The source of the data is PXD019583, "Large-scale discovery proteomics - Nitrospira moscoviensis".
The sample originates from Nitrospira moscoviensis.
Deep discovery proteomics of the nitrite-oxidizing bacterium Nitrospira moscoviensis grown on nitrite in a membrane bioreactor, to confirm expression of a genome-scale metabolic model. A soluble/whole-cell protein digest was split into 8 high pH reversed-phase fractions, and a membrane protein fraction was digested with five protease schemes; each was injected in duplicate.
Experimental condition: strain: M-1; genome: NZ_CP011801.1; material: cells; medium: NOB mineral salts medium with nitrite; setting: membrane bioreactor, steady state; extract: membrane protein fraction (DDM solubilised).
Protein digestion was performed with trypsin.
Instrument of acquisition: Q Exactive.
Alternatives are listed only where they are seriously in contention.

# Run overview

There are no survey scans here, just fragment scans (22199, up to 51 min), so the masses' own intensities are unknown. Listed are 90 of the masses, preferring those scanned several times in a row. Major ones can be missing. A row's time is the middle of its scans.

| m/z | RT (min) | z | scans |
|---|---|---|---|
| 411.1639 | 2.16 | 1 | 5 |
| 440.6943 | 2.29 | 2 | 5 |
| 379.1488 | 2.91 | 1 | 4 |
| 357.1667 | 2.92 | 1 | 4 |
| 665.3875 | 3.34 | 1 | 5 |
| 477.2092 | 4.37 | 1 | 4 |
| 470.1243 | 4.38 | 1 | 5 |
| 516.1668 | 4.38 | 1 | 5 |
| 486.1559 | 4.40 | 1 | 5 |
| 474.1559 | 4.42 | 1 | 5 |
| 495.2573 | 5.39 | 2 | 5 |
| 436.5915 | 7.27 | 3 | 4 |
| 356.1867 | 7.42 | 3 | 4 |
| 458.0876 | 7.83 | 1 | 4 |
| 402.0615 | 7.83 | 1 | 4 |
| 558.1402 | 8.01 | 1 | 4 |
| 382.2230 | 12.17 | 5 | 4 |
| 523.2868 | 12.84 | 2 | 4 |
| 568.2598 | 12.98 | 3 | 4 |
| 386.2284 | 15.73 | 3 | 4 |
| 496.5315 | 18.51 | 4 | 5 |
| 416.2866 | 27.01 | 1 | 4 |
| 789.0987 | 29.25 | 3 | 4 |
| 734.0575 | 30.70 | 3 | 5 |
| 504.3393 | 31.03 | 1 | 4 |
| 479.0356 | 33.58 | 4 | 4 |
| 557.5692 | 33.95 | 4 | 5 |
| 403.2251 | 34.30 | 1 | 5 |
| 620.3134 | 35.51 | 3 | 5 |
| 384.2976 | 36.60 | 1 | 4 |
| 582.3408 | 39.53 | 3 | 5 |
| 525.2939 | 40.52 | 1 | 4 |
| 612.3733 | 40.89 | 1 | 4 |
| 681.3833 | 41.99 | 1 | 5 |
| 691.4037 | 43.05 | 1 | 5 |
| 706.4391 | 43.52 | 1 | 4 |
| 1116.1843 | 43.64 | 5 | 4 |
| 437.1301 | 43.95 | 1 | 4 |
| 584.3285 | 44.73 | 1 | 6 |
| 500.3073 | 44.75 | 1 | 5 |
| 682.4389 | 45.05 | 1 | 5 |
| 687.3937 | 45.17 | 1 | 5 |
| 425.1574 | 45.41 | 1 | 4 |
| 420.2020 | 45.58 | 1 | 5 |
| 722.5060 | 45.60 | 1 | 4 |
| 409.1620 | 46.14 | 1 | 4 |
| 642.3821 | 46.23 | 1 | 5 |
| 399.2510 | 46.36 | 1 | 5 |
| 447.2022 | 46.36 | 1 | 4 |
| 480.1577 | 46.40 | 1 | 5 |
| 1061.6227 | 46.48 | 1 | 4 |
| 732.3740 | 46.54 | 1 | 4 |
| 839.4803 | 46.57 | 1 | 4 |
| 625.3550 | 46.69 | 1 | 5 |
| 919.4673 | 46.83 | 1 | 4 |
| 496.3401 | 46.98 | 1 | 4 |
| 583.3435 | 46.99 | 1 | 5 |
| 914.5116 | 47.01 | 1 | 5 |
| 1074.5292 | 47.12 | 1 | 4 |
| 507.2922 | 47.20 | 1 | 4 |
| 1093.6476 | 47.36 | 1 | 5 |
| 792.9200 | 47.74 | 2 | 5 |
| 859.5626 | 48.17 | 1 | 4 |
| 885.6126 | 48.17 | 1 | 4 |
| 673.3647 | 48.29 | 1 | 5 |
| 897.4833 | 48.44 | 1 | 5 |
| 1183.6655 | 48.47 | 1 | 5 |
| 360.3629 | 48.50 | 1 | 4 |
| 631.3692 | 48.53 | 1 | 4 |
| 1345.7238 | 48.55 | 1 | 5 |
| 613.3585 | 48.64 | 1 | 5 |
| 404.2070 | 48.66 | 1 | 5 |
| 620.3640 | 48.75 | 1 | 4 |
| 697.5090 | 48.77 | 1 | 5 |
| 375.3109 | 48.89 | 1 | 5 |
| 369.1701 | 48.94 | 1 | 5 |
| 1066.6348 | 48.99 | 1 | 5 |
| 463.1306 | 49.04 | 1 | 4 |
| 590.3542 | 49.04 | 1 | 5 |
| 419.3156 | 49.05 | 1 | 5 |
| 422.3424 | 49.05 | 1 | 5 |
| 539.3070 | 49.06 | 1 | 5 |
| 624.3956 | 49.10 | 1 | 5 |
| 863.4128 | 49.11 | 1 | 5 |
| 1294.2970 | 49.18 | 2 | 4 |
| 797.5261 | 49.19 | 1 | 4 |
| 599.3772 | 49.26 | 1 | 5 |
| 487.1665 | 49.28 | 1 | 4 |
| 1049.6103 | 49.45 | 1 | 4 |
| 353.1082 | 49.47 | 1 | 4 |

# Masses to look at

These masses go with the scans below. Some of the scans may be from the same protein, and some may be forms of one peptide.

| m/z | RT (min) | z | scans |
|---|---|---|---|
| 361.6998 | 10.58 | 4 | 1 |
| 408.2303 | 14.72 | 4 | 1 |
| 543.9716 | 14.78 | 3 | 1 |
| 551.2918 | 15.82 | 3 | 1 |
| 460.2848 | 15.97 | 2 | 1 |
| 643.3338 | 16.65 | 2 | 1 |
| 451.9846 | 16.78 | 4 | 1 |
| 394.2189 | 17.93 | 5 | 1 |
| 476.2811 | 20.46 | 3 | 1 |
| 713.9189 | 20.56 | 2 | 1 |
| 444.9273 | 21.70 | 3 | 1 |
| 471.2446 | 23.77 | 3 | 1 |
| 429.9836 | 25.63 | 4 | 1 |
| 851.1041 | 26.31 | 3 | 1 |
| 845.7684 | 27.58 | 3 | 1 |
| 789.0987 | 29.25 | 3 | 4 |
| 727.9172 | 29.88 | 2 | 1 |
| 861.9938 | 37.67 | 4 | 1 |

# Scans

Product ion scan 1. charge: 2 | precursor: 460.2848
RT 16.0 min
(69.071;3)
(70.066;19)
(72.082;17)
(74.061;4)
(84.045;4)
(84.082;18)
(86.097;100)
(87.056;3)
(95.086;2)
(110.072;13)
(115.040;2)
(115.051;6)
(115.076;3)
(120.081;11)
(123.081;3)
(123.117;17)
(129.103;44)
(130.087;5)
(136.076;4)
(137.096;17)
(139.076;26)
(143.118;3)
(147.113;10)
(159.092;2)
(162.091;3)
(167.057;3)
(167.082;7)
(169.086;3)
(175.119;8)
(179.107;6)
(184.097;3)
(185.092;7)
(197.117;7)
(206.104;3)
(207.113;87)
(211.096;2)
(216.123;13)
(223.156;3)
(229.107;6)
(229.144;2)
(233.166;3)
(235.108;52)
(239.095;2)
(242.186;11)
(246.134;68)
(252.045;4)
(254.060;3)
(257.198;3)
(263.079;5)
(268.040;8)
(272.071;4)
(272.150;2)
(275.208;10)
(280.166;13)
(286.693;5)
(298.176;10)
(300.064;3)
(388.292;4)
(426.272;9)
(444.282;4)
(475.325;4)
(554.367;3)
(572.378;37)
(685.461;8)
Assignment: SFIPSLKK
Certainty: 99%
Other candidates: n/a
Explained peaks: 70.066 = imm(P) | 84.082 = imm(K-NH3) | 86.097 = imm(L/I) | 120.081 = imm(F) | 129.103 = y1-H2O | 130.087 = y1-NH3 | 147.113 = y1 | 167.082 = PS-H2O internal | 185.092 = PS internal | 207.113 = a2 | 235.108 = b2 | 242.186 = LK internal | 257.198 = y2-H2O | 275.208 = y2 | 280.166 = IPS-H2O internal | 286.693 = y5++ | 298.176 = IPS internal | 388.292 = y3 | 426.272 = PSLK internal | 475.325 = y4 | 554.367 = y5-H2O | 572.378 = y5 | 685.461 = y6

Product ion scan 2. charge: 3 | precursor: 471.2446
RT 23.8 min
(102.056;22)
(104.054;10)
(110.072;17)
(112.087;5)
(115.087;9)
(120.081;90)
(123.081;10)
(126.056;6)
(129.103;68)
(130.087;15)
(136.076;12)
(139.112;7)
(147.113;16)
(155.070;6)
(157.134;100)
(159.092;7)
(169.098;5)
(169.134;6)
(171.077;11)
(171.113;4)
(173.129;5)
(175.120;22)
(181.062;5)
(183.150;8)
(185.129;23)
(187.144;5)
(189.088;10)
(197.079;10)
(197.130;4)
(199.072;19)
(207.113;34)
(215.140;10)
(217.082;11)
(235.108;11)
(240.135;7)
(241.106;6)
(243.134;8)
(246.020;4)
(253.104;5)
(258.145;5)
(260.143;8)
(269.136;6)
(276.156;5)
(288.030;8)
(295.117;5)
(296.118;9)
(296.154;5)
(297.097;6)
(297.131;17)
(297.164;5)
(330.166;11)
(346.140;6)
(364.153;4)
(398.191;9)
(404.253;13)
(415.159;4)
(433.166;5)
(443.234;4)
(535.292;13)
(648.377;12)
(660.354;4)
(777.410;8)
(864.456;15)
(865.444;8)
Assignment: ALESFSEIMKEK
Certainty: 99%
Other candidates: n/a
Explained peaks: 102.056 = imm(E) | 104.054 = imm(M) | 120.081 = imm(F) | 129.103 = y1-H2O | 130.087 = y1-NH3 | 147.113 = y1 | 157.134 = a2 | 185.129 = b2 | 258.145 = y2-H2O | 276.156 = y2 | 330.166 = LES internal | 346.140 = ESF-H2O internal | 364.153 = ESF internal | 404.253 = y3 | 535.292 = y4 | 648.377 = y5 | 777.410 = y6 | 864.456 = y7

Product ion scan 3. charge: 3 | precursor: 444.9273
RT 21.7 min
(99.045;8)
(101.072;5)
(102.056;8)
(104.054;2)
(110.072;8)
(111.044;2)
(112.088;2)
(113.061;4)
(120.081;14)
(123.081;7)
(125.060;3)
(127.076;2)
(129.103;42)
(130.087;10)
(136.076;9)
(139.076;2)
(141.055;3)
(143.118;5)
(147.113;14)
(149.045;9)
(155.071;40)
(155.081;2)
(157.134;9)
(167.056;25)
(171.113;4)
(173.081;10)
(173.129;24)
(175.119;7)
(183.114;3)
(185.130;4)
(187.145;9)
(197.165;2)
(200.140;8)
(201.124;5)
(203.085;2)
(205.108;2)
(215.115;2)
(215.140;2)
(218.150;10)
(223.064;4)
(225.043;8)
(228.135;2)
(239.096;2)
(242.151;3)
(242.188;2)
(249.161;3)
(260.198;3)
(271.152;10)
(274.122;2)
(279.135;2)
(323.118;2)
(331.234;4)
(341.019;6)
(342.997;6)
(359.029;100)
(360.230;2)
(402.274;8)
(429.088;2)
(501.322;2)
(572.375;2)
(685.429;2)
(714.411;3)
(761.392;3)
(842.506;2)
Assignment: NLRFTEAVALAK
Certainty: 99%
Other candidates: n/a
Explained peaks: 102.056 = imm(E) | 112.088 = imm(R-NH3) | 120.081 = imm(F) | 129.103 = y1-H2O | 130.087 = y1-NH3 | 147.113 = y1 | 200.140 = a2 | 201.124 = y2-NH3 | 218.150 = y2 | 228.135 = b2 | 331.234 = y3 | 402.274 = y4 | 572.375 = y6 | 761.392 = b6

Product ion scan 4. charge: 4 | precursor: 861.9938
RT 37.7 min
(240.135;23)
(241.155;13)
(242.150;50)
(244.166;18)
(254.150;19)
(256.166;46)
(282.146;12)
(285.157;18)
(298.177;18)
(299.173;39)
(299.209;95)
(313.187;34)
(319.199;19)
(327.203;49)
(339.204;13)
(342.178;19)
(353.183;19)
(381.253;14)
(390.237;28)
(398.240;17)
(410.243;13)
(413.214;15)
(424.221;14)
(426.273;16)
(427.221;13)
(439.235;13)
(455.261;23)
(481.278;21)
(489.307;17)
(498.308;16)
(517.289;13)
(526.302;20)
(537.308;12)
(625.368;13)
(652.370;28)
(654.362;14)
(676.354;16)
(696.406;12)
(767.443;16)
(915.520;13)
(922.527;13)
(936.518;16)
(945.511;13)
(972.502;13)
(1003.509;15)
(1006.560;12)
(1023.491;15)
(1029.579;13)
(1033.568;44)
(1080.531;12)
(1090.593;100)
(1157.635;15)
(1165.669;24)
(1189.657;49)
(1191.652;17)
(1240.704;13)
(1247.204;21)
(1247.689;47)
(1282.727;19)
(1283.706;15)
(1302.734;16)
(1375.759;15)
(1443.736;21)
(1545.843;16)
Assignment: LGGVQAVAALAYGTNTIAKVDKIVGPGNIYVATAK selected as M+1
Certainty: 95%
Other candidates: n/a
Explained peaks: 242.150 = AVA internal | 254.150 = VGP internal | 256.166 = AAL internal | 285.157 = GVQ internal | 299.173 = VQA internal | 299.209 = a4 | 313.187 = AVAA internal | 319.199 = y3 | 327.203 = b4 | 342.178 = GGVQ internal | 390.237 = y4 | 398.240 = VQAV internal | 455.261 = b5 | 489.307 = y5 | 498.308 = a6 | 517.289 = y10++ | 526.302 = b6 | 625.368 = b7 | 652.370 = y6 | 696.406 = b8 | 767.443 = b9 | 922.527 = y18++ | 936.518 = y9 | 1033.568 = y10 | 1090.593 = y11 | 1165.669 = y23++ | 1189.657 = y12 | 1247.204 = y24++ | 1282.727 = y25++ | 1302.734 = y13 | 1545.843 = y15

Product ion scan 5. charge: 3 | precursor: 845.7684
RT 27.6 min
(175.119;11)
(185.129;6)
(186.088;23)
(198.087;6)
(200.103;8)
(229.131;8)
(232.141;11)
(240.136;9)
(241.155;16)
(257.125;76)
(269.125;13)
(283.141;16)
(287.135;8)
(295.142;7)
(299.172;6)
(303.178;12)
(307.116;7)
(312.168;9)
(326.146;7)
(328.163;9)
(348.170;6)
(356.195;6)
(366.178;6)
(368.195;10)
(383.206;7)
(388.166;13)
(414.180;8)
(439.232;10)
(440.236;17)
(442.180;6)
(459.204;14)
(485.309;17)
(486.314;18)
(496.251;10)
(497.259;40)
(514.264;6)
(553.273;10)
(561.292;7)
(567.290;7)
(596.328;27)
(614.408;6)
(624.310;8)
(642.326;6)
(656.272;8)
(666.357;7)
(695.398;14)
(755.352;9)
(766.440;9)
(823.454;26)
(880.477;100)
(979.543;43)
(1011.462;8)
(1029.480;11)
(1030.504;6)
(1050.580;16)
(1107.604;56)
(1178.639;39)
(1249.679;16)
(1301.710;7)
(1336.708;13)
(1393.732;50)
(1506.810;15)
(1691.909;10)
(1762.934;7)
Assignment: AGQMAGGTVAGGAIGSAAGAVGGAVVGHAGR
Certainty: 99%
Other candidates: n/a
Explained peaks: 175.119 = y1 | 185.129 = AI internal | 186.088 = GQ internal | 200.103 = AAG internal | 229.131 = a3 | 232.141 = y2 | 257.125 = b3 | 287.135 = AGGT internal | 299.172 = GGAI internal | 303.178 = y3 | 388.166 = b4 | 440.236 = y4 | 442.180 = b5-NH3 | 459.204 = b5 | 497.259 = y5 | 596.328 = y6 | 695.398 = y7 | 755.352 = b9-H2O | 766.440 = y8 | 823.454 = y9 | 880.477 = y10 | 979.543 = y11 | 1011.462 = b13-H2O | 1029.480 = b13 | 1050.580 = y12 | 1107.604 = y13 | 1178.639 = y14 | 1249.679 = y15 | 1336.708 = y16 | 1393.732 = y17 | 1506.810 = y18 | 1691.909 = y21 | 1762.934 = y22

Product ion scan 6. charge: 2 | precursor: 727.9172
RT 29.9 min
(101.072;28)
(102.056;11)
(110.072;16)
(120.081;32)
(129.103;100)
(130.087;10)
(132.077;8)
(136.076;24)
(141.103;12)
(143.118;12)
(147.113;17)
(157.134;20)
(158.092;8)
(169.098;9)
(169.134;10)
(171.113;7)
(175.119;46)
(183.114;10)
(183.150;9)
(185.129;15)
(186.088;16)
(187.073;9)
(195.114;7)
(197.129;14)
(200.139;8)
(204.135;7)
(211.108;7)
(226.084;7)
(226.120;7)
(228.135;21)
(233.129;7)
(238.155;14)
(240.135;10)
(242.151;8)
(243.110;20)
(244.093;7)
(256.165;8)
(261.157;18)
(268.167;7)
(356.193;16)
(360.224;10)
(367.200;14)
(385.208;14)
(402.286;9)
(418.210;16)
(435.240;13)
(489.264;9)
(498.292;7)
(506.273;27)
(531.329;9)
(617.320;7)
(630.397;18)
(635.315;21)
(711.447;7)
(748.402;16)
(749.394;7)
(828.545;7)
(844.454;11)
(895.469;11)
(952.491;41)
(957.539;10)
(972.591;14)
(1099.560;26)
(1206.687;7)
Assignment: [Formyl]-VKELINLQEVGGK
Certainty: 85%
Other candidates: none of these (prob. 15%)
Explained peaks: 101.072 = imm(Q) | 102.056 = imm(E) | 129.103 = y1-H2O | 130.087 = y1-NH3 | 147.113 = y1 | 204.135 = y2 | 238.155 = b2-H2O | 256.165 = b2 | 261.157 = y3 | 360.224 = y4 | 367.200 = b3-H2O | 385.208 = b3 | 489.264 = y5 | 498.292 = b4 | 617.320 = y6 | 844.454 = y8 | 957.539 = y9

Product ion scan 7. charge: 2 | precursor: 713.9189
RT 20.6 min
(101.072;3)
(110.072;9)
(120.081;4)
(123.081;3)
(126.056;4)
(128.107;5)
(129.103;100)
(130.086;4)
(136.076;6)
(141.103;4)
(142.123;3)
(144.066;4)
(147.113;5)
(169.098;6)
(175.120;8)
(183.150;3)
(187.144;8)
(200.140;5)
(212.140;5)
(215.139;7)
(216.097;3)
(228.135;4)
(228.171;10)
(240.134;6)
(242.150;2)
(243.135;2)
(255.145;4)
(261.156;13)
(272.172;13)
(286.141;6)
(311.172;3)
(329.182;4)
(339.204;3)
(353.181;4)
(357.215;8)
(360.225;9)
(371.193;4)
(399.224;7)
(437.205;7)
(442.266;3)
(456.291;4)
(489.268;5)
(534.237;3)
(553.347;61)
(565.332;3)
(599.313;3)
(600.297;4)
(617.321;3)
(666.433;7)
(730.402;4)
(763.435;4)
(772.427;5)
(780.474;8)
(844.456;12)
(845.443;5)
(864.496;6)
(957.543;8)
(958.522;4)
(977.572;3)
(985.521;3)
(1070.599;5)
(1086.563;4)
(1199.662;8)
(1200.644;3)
Against scan 6, the neutral mass is about 28.00 Da lighter. Shared peaks include that scan's y1, y3, y4, y5, y6, y8 and y9. Shifted by that mass: scan 6's b2 to 228.171, b3 to 357.215.
Assignment: VKELINLQEVGGK
Certainty: 99%
Other candidates: n/a
Explained peaks: 101.072 = imm(Q) | 129.103 = y1-H2O | 130.086 = y1-NH3 | 147.113 = y1 | 228.171 = b2 | 261.156 = y3 | 286.141 = EVG internal | 339.204 = b3-H2O | 353.181 = LQE-H2O internal | 357.215 = b3 | 360.225 = y4 | 371.193 = LQE internal | 489.268 = y5 | 599.313 = y6-H2O | 600.297 = y6-NH3 | 617.321 = y6 | 730.402 = y7 | 844.456 = y8 | 957.543 = y9 | 1199.662 = y11

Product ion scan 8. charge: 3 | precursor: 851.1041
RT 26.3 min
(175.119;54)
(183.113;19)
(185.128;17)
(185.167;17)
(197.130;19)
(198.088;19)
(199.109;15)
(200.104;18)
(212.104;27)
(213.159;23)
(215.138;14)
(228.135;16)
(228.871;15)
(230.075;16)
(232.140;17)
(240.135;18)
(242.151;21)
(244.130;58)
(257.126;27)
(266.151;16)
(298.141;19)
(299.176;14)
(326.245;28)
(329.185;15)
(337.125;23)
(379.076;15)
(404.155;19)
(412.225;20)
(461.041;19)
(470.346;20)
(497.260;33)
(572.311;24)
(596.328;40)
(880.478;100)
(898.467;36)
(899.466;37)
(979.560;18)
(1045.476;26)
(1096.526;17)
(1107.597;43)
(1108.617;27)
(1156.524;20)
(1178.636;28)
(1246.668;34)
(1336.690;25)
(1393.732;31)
Relative to scan 5, the neutral mass is about 16.01 Da heavier. Shared peaks include scan 5's y5, y6, y10, y11, y13, y14, y16 and y17. Shifted by that mass: scan 5's b13 to 1045.476.
Assignment: AGQM[Oxidation]AGGTVAGGAIGSAAGAVGGAVVGHAGR
Certainty: 90%
Other candidates: n/a
Explained peaks: 175.119 = y1 | 185.128 = AI internal | 200.104 = AAG internal | 228.135 = VAG internal | 232.140 = y2 | 242.151 = GAI internal | 257.126 = b3 | 404.155 = b4 | 412.225 = y9++ | 497.260 = y5 | 596.328 = y6 | 880.478 = y10 | 979.560 = y11 | 1045.476 = b13 | 1107.597 = y13 | 1178.636 = y14 | 1336.690 = y16 | 1393.732 = y17

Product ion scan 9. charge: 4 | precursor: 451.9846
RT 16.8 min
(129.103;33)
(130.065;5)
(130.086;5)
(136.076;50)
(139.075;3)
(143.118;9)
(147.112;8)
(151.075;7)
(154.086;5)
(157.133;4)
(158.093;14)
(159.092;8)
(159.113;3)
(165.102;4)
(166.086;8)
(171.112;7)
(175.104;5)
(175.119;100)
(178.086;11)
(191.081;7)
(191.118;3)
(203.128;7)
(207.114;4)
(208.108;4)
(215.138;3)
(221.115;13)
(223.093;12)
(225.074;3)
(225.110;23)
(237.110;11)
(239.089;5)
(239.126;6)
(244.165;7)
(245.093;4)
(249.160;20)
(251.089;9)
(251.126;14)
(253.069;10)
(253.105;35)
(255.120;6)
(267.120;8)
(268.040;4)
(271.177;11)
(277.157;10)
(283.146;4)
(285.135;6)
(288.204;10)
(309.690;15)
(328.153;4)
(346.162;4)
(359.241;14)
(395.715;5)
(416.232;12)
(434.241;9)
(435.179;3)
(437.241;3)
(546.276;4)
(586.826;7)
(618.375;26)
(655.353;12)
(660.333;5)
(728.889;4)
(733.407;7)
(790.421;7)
Assignment: NAYFHIRKDEGDALR
Certainty: 99%
Other candidates: n/a
Explained peaks: 136.076 = imm(Y) | 158.093 = a2 | 175.119 = y1 | 271.177 = y2-NH3 | 288.204 = y2 | 359.241 = y3 | 437.241 = y11+++ | 586.826 = y10++ | 655.353 = y11++ | 660.333 = y6 | 728.889 = y12++

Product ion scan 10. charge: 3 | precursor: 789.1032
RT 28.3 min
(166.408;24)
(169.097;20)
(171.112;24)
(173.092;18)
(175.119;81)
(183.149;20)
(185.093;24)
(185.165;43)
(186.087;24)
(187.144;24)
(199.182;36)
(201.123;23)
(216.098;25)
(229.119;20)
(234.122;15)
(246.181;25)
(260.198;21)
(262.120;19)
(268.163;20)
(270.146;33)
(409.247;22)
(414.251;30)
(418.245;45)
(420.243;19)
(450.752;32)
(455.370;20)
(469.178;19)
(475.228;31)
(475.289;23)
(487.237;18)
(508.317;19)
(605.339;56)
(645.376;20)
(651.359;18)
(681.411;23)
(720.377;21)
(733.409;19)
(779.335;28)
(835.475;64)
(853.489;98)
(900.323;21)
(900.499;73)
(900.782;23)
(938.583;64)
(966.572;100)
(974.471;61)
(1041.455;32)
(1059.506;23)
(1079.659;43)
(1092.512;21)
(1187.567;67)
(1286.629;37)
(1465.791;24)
Assignment: SGIRPGLATILVGDDPASHVYVK
Certainty: 99%
Other candidates: n/a
Explained peaks: 169.097 = PA internal | 171.112 = GI internal | 173.092 = AT internal | 246.181 = y2 | 409.247 = y3 | 414.251 = b4 | 418.245 = b9-H2O++ | 450.752 = y8++ | 508.317 = y4 | 645.376 = y5 | 681.411 = b7 | 733.409 = b15++ | 835.475 = b9-H2O | 853.489 = b9 | 900.499 = y8 | 938.583 = a10 | 966.572 = b10 | 1079.659 = b11 | 1187.567 = y11 | 1286.629 = y12 | 1465.791 = b15

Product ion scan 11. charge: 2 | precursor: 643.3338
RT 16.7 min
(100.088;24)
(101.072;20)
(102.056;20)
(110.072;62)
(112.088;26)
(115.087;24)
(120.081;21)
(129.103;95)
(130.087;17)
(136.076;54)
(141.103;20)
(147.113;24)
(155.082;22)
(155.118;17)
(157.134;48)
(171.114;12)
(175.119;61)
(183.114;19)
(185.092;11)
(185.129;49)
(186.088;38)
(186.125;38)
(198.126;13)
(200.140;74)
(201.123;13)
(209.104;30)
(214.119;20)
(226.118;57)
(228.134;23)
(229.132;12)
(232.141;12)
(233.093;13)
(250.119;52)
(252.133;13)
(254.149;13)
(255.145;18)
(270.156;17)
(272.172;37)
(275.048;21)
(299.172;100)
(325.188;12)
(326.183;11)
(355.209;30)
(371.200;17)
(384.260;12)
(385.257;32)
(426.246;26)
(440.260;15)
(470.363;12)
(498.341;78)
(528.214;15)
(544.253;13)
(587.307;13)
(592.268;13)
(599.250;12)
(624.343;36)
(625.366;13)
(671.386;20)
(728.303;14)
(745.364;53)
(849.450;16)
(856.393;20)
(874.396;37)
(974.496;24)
Assignment: LANIEGFDAHAK
Certainty: 99%
Other candidates: n/a
Explained peaks: 102.056 = imm(E) | 110.072 = imm(H) | 120.081 = imm(F) | 129.103 = y1-H2O | 130.087 = y1-NH3 | 147.113 = y1 | 157.134 = a2 | 185.129 = b2 | 200.140 = y2-H2O | 201.123 = y2-NH3 | 299.172 = b3 | 355.209 = y3 | 426.246 = y4 | 745.364 = y7 | 856.393 = y8-H2O

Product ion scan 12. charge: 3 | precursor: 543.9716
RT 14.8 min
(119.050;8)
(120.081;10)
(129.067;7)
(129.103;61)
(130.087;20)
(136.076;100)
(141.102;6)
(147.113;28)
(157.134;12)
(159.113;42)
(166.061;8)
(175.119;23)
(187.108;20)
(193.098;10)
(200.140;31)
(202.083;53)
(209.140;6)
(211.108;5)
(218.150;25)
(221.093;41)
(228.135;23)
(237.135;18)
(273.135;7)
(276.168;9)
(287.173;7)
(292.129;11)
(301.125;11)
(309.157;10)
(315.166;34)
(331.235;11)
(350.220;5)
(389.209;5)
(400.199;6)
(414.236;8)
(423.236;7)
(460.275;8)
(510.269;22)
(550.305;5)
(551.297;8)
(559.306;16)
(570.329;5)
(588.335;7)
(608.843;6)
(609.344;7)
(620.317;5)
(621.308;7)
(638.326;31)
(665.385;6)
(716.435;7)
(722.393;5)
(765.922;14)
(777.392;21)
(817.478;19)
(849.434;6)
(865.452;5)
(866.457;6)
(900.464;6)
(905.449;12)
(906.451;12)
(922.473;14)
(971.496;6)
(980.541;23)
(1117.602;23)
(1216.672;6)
Assignment: VSNIVHYTKQELAK
Certainty: 99%
Other candidates: n/a
Explained peaks: 129.103 = y1-H2O | 130.087 = y1-NH3 | 136.076 = imm(Y) | 147.113 = y1 | 159.113 = a2 | 187.108 = b2 | 200.140 = y2-H2O | 202.083 = SN internal | 209.140 = VH-CO internal | 218.150 = y2 | 228.135 = NI internal | 237.135 = VH internal | 315.166 = SNI internal | 331.235 = y3 | 350.220 = IVH internal | 400.199 = VHY internal | 414.236 = b4 | 460.275 = y4 | 550.305 = y9-H2O++ | 559.306 = y9++ | 570.329 = y5-H2O | 588.335 = y5 | 608.843 = y10++ | 609.344 = y10++ isotope | 665.385 = y11++ | 716.435 = y6 | 722.393 = y12++ | 765.922 = y13++ | 817.478 = y7 | 980.541 = y8 | 1117.602 = y9 | 1216.672 = y10

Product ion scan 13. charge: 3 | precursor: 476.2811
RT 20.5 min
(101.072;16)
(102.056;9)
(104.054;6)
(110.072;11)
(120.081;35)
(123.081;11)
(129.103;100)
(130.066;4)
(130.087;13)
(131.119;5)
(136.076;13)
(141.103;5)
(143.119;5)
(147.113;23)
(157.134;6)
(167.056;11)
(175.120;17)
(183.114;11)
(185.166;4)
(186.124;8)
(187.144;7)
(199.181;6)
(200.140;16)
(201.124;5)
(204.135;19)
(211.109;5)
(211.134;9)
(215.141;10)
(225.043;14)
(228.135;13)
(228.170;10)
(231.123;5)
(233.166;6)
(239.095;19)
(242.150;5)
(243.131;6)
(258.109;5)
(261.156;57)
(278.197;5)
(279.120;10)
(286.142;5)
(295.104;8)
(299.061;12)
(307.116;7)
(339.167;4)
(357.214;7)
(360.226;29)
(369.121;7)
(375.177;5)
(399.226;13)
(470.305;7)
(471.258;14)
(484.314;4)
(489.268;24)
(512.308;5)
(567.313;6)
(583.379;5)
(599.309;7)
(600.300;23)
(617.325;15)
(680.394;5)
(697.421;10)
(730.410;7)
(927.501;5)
The same neutral mass as scan 7, at another charge and at about the same time. Recurring here: scan 7's b2, b3, y1, y3, y4, y5, y6 and y7.
Assignment: VKELINLQEVGGK
Certainty: 99%
Other candidates: n/a
Explained peaks: 101.072 = imm(Q) | 102.056 = imm(E) | 129.103 = y1-H2O | 130.087 = y1-NH3 | 147.113 = y1 | 186.124 = y2-H2O | 204.135 = y2 | 228.170 = b2 | 261.156 = y3 | 286.142 = EVG internal | 357.214 = b3 | 360.226 = y4 | 471.258 = y5-H2O | 484.314 = KELI internal | 489.268 = y5 | 583.379 = b5 | 599.309 = y6-H2O | 600.300 = y6-NH3 | 617.325 = y6 | 680.394 = b6-NH3 | 697.421 = b6 | 730.410 = y7

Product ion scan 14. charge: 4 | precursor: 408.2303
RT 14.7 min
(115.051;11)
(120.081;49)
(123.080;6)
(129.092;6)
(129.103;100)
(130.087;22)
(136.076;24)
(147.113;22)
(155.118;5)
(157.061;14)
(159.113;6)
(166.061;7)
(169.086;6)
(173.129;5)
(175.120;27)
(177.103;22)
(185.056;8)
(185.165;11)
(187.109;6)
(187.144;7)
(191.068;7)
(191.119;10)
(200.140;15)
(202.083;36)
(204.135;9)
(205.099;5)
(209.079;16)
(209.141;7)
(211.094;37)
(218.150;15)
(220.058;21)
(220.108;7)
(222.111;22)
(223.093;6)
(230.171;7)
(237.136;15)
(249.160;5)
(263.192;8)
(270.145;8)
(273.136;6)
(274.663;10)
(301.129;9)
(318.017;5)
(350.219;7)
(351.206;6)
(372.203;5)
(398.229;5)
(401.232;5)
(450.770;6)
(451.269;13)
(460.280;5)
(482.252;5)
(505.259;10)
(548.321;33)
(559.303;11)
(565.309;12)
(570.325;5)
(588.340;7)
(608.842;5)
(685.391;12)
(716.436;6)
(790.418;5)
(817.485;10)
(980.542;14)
Same neutral mass as scan 12, at another charge and at about the same time. Recurring here: scan 12's y2, y4, y5, y6, y7, y8, y9++ and y10++.
Assignment: VSNIVHYTKQELAK
Certainty: 99%
Other candidates: n/a
Explained peaks: 129.103 = y1-H2O | 130.087 = y1-NH3 | 136.076 = imm(Y) | 147.113 = y1 | 159.113 = a2 | 187.109 = b2 | 200.140 = y2-H2O | 218.150 = y2 | 460.280 = y4 | 559.303 = y9++ | 570.325 = y5-H2O | 588.340 = y5 | 608.842 = y10++ | 716.436 = y6 | 817.485 = y7 | 980.542 = y8

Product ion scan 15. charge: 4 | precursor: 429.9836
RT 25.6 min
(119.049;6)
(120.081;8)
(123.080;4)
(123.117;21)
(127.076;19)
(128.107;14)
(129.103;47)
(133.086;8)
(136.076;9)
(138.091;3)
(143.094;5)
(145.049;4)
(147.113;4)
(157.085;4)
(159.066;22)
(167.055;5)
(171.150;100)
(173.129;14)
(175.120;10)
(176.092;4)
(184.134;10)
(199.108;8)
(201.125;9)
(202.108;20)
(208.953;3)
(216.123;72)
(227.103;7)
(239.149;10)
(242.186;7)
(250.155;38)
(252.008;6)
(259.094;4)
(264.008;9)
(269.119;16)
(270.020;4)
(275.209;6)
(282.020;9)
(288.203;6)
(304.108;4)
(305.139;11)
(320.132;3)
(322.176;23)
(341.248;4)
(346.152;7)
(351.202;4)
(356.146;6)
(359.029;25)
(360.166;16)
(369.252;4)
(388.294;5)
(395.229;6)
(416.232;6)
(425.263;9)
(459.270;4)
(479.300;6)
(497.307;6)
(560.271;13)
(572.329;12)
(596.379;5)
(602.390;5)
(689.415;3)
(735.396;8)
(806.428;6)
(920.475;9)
Assignment: VTPEEIKNAYFHIR
Certainty: 90%
Other candidates: n/a
Explained peaks: 120.081 = imm(F) | 136.076 = imm(Y) | 173.129 = a2 | 175.120 = y1 | 201.125 = b2 | 288.203 = y2 | 425.263 = y3 | 572.329 = y4 | 735.396 = y5 | 806.428 = y6 | 920.475 = y7

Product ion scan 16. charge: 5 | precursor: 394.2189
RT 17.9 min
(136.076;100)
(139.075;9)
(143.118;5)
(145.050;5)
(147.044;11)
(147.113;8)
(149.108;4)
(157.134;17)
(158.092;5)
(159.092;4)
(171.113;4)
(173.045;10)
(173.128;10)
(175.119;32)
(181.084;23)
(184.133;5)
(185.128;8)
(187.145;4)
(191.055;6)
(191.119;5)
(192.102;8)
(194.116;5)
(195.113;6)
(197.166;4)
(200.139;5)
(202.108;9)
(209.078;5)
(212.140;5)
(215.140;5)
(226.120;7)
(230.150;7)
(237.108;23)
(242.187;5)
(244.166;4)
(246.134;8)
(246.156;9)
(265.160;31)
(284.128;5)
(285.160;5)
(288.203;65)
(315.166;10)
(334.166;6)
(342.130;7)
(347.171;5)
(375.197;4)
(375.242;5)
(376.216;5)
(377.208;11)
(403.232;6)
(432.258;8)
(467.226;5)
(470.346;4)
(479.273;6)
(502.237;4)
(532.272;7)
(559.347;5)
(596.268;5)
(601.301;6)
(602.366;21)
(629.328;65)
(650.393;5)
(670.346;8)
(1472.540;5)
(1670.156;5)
Assignment: YTKQFDKVSLKPEDLR
Certainty: 90%
Other candidates: n/a
Explained peaks: 136.076 = imm(Y) | 158.092 = y1-NH3 | 175.119 = y1 | 212.140 = TK-H2O internal | 230.150 = TK internal | 242.187 = LK internal | 288.203 = y2 | 315.166 = y5++ | 342.130 = PED internal | 403.232 = y3 | 479.273 = y8++ | 532.272 = y4 | 629.328 = y5

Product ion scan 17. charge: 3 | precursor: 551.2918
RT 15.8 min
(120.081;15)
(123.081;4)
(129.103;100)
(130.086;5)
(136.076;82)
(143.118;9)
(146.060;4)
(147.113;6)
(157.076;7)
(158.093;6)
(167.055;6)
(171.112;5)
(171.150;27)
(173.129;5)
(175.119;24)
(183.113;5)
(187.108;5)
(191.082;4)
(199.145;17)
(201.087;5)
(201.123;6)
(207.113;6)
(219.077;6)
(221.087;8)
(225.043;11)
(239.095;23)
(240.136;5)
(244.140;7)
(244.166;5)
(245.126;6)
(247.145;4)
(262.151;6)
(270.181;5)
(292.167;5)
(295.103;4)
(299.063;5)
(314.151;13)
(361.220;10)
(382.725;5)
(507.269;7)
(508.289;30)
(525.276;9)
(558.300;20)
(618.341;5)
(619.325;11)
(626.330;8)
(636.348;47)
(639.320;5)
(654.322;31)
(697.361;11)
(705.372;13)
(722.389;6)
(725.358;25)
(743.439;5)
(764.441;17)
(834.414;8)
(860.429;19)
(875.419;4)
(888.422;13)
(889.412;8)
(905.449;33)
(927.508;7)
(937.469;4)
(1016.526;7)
Assignment: RSPPSEAYKQFVSR
Certainty: 99%
Other candidates: n/a
Explained peaks: 120.081 = imm(F) | 136.076 = imm(Y) | 158.093 = y1-NH3 | 175.119 = y1 | 187.108 = VS internal | 201.087 = EA internal | 244.140 = b2 | 245.126 = y2-NH3 | 247.145 = FV internal | 262.151 = y2 | 292.167 = YK internal | 361.220 = y3 | 382.725 = y6++ | 507.269 = b5-H2O | 508.289 = y4 | 525.276 = b5 | 618.341 = y5-H2O | 619.325 = y5-NH3 | 626.330 = a6 | 636.348 = y5 | 654.322 = b6 | 697.361 = a7 | 725.358 = b7 | 764.441 = y6 | 860.429 = a8 | 888.422 = b8 | 927.508 = y7 | 1016.526 = b9

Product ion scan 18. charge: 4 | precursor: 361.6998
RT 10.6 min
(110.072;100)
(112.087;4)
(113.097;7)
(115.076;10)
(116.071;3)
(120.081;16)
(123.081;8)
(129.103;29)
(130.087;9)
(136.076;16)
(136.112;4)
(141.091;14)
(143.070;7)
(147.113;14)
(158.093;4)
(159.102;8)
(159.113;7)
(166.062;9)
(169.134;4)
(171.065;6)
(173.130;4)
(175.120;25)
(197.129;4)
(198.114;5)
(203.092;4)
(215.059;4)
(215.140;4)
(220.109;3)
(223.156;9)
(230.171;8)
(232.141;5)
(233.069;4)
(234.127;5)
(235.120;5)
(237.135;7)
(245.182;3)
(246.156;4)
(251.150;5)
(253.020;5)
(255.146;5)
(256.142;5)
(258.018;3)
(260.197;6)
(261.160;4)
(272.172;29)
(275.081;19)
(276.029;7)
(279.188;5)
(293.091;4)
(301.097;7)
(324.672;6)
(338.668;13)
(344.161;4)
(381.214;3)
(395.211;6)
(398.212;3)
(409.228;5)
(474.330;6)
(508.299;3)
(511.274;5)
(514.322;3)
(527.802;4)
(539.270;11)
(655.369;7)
Assignment: TRGSHHIFVHPR
Certainty: 99%
Other candidates: n/a
Explained peaks: 110.072 = imm(H) | 112.087 = imm(R-NH3) | 120.081 = imm(F) | 158.093 = b3++ | 175.120 = y1 | 223.156 = HI-CO internal | 235.120 = HP internal | 237.135 = VH internal | 251.150 = HI internal | 255.146 = y2-NH3 | 261.160 = IF internal | 272.172 = y2 | 338.668 = b6++ | 395.211 = b7++ | 409.228 = y3 | 508.299 = y4 | 511.274 = a5 | 539.270 = b5 | 655.369 = y5

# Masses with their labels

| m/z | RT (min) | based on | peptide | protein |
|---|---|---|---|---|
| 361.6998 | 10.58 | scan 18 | TRGSHHIFVHPR | YcfA family protein (A0A0K2GHA0) |
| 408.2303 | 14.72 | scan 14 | VSNIVHYTKQELAK | hisD |
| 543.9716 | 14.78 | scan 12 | VSNIVHYTKQELAK | hisD |
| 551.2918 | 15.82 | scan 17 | RSPPSEAYKQFVSR | Glycine-zipper-containing OmpA-like membrane domain-containing protein (A0A0K2GD29) |
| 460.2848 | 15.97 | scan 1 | SFIPSLKK | hisD |
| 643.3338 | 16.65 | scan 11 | LANIEGFDAHAK | hisD |
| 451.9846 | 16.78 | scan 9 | NAYFHIRKDEGDALR | hisD |
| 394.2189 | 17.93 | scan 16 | YTKQFDKVSLKPEDLR | hisD |
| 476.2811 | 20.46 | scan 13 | VKELINLQEVGGK | YcfA family protein (A0A0K2GHA0) |
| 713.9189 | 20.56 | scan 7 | VKELINLQEVGGK | YcfA family protein (A0A0K2GHA0) |
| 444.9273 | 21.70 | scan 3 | NLRFTEAVALAK | YcfA family protein (A0A0K2GHA0) |
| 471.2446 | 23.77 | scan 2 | ALESFSEIMKEK | Uncharacterized protein (A0A0K2GCF0) |
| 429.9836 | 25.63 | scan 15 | VTPEEIKNAYFHIR | hisD |
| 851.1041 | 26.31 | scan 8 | AGQM[Oxidation]AGGTVAGGAIGSAAGAVGGAVVGHAGR | Glycine-zipper-containing OmpA-like membrane domain-containing protein (A0A0K2GD29) |
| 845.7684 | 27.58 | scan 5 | AGQMAGGTVAGGAIGSAAGAVGGAVVGHAGR | Glycine-zipper-containing OmpA-like membrane domain-containing protein (A0A0K2GD29) |
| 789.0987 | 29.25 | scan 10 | SGIRPGLATILVGDDPASHVYVK | folD |
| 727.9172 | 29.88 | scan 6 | [Formyl]-VKELINLQEVGGK | YcfA family protein (A0A0K2GHA0) |
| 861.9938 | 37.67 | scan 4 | LGGVQAVAALAYGTNTIAKVDKIVGPGNIYVATAK selected as M+1 | hisD |

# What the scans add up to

- Scans 1, 4, 9, 11, 12, 14, 15 and 16: 7 peptides of Histidinol dehydrogenase (hisD, A0A0K2G8J1). These scans cover residues 10-17, 51-88, 185-219, 388-401 and 409-420 of its 427 residues.
- Scans 3, 6, 7, 13 and 18: 3 peptides of YcfA family protein (NITMOv2_3926, A0A0K2GHA0). These scans cover residues 16-27 and 36-60 of its 86 residues.
- Scans 5, 8 and 17: 2 peptides of Glycine-zipper-containing OmpA-like membrane domain-containing protein (NITMOv2_2440, A0A0K2GD29). These scans cover residues 77-107 and 128-141 of its 154 residues.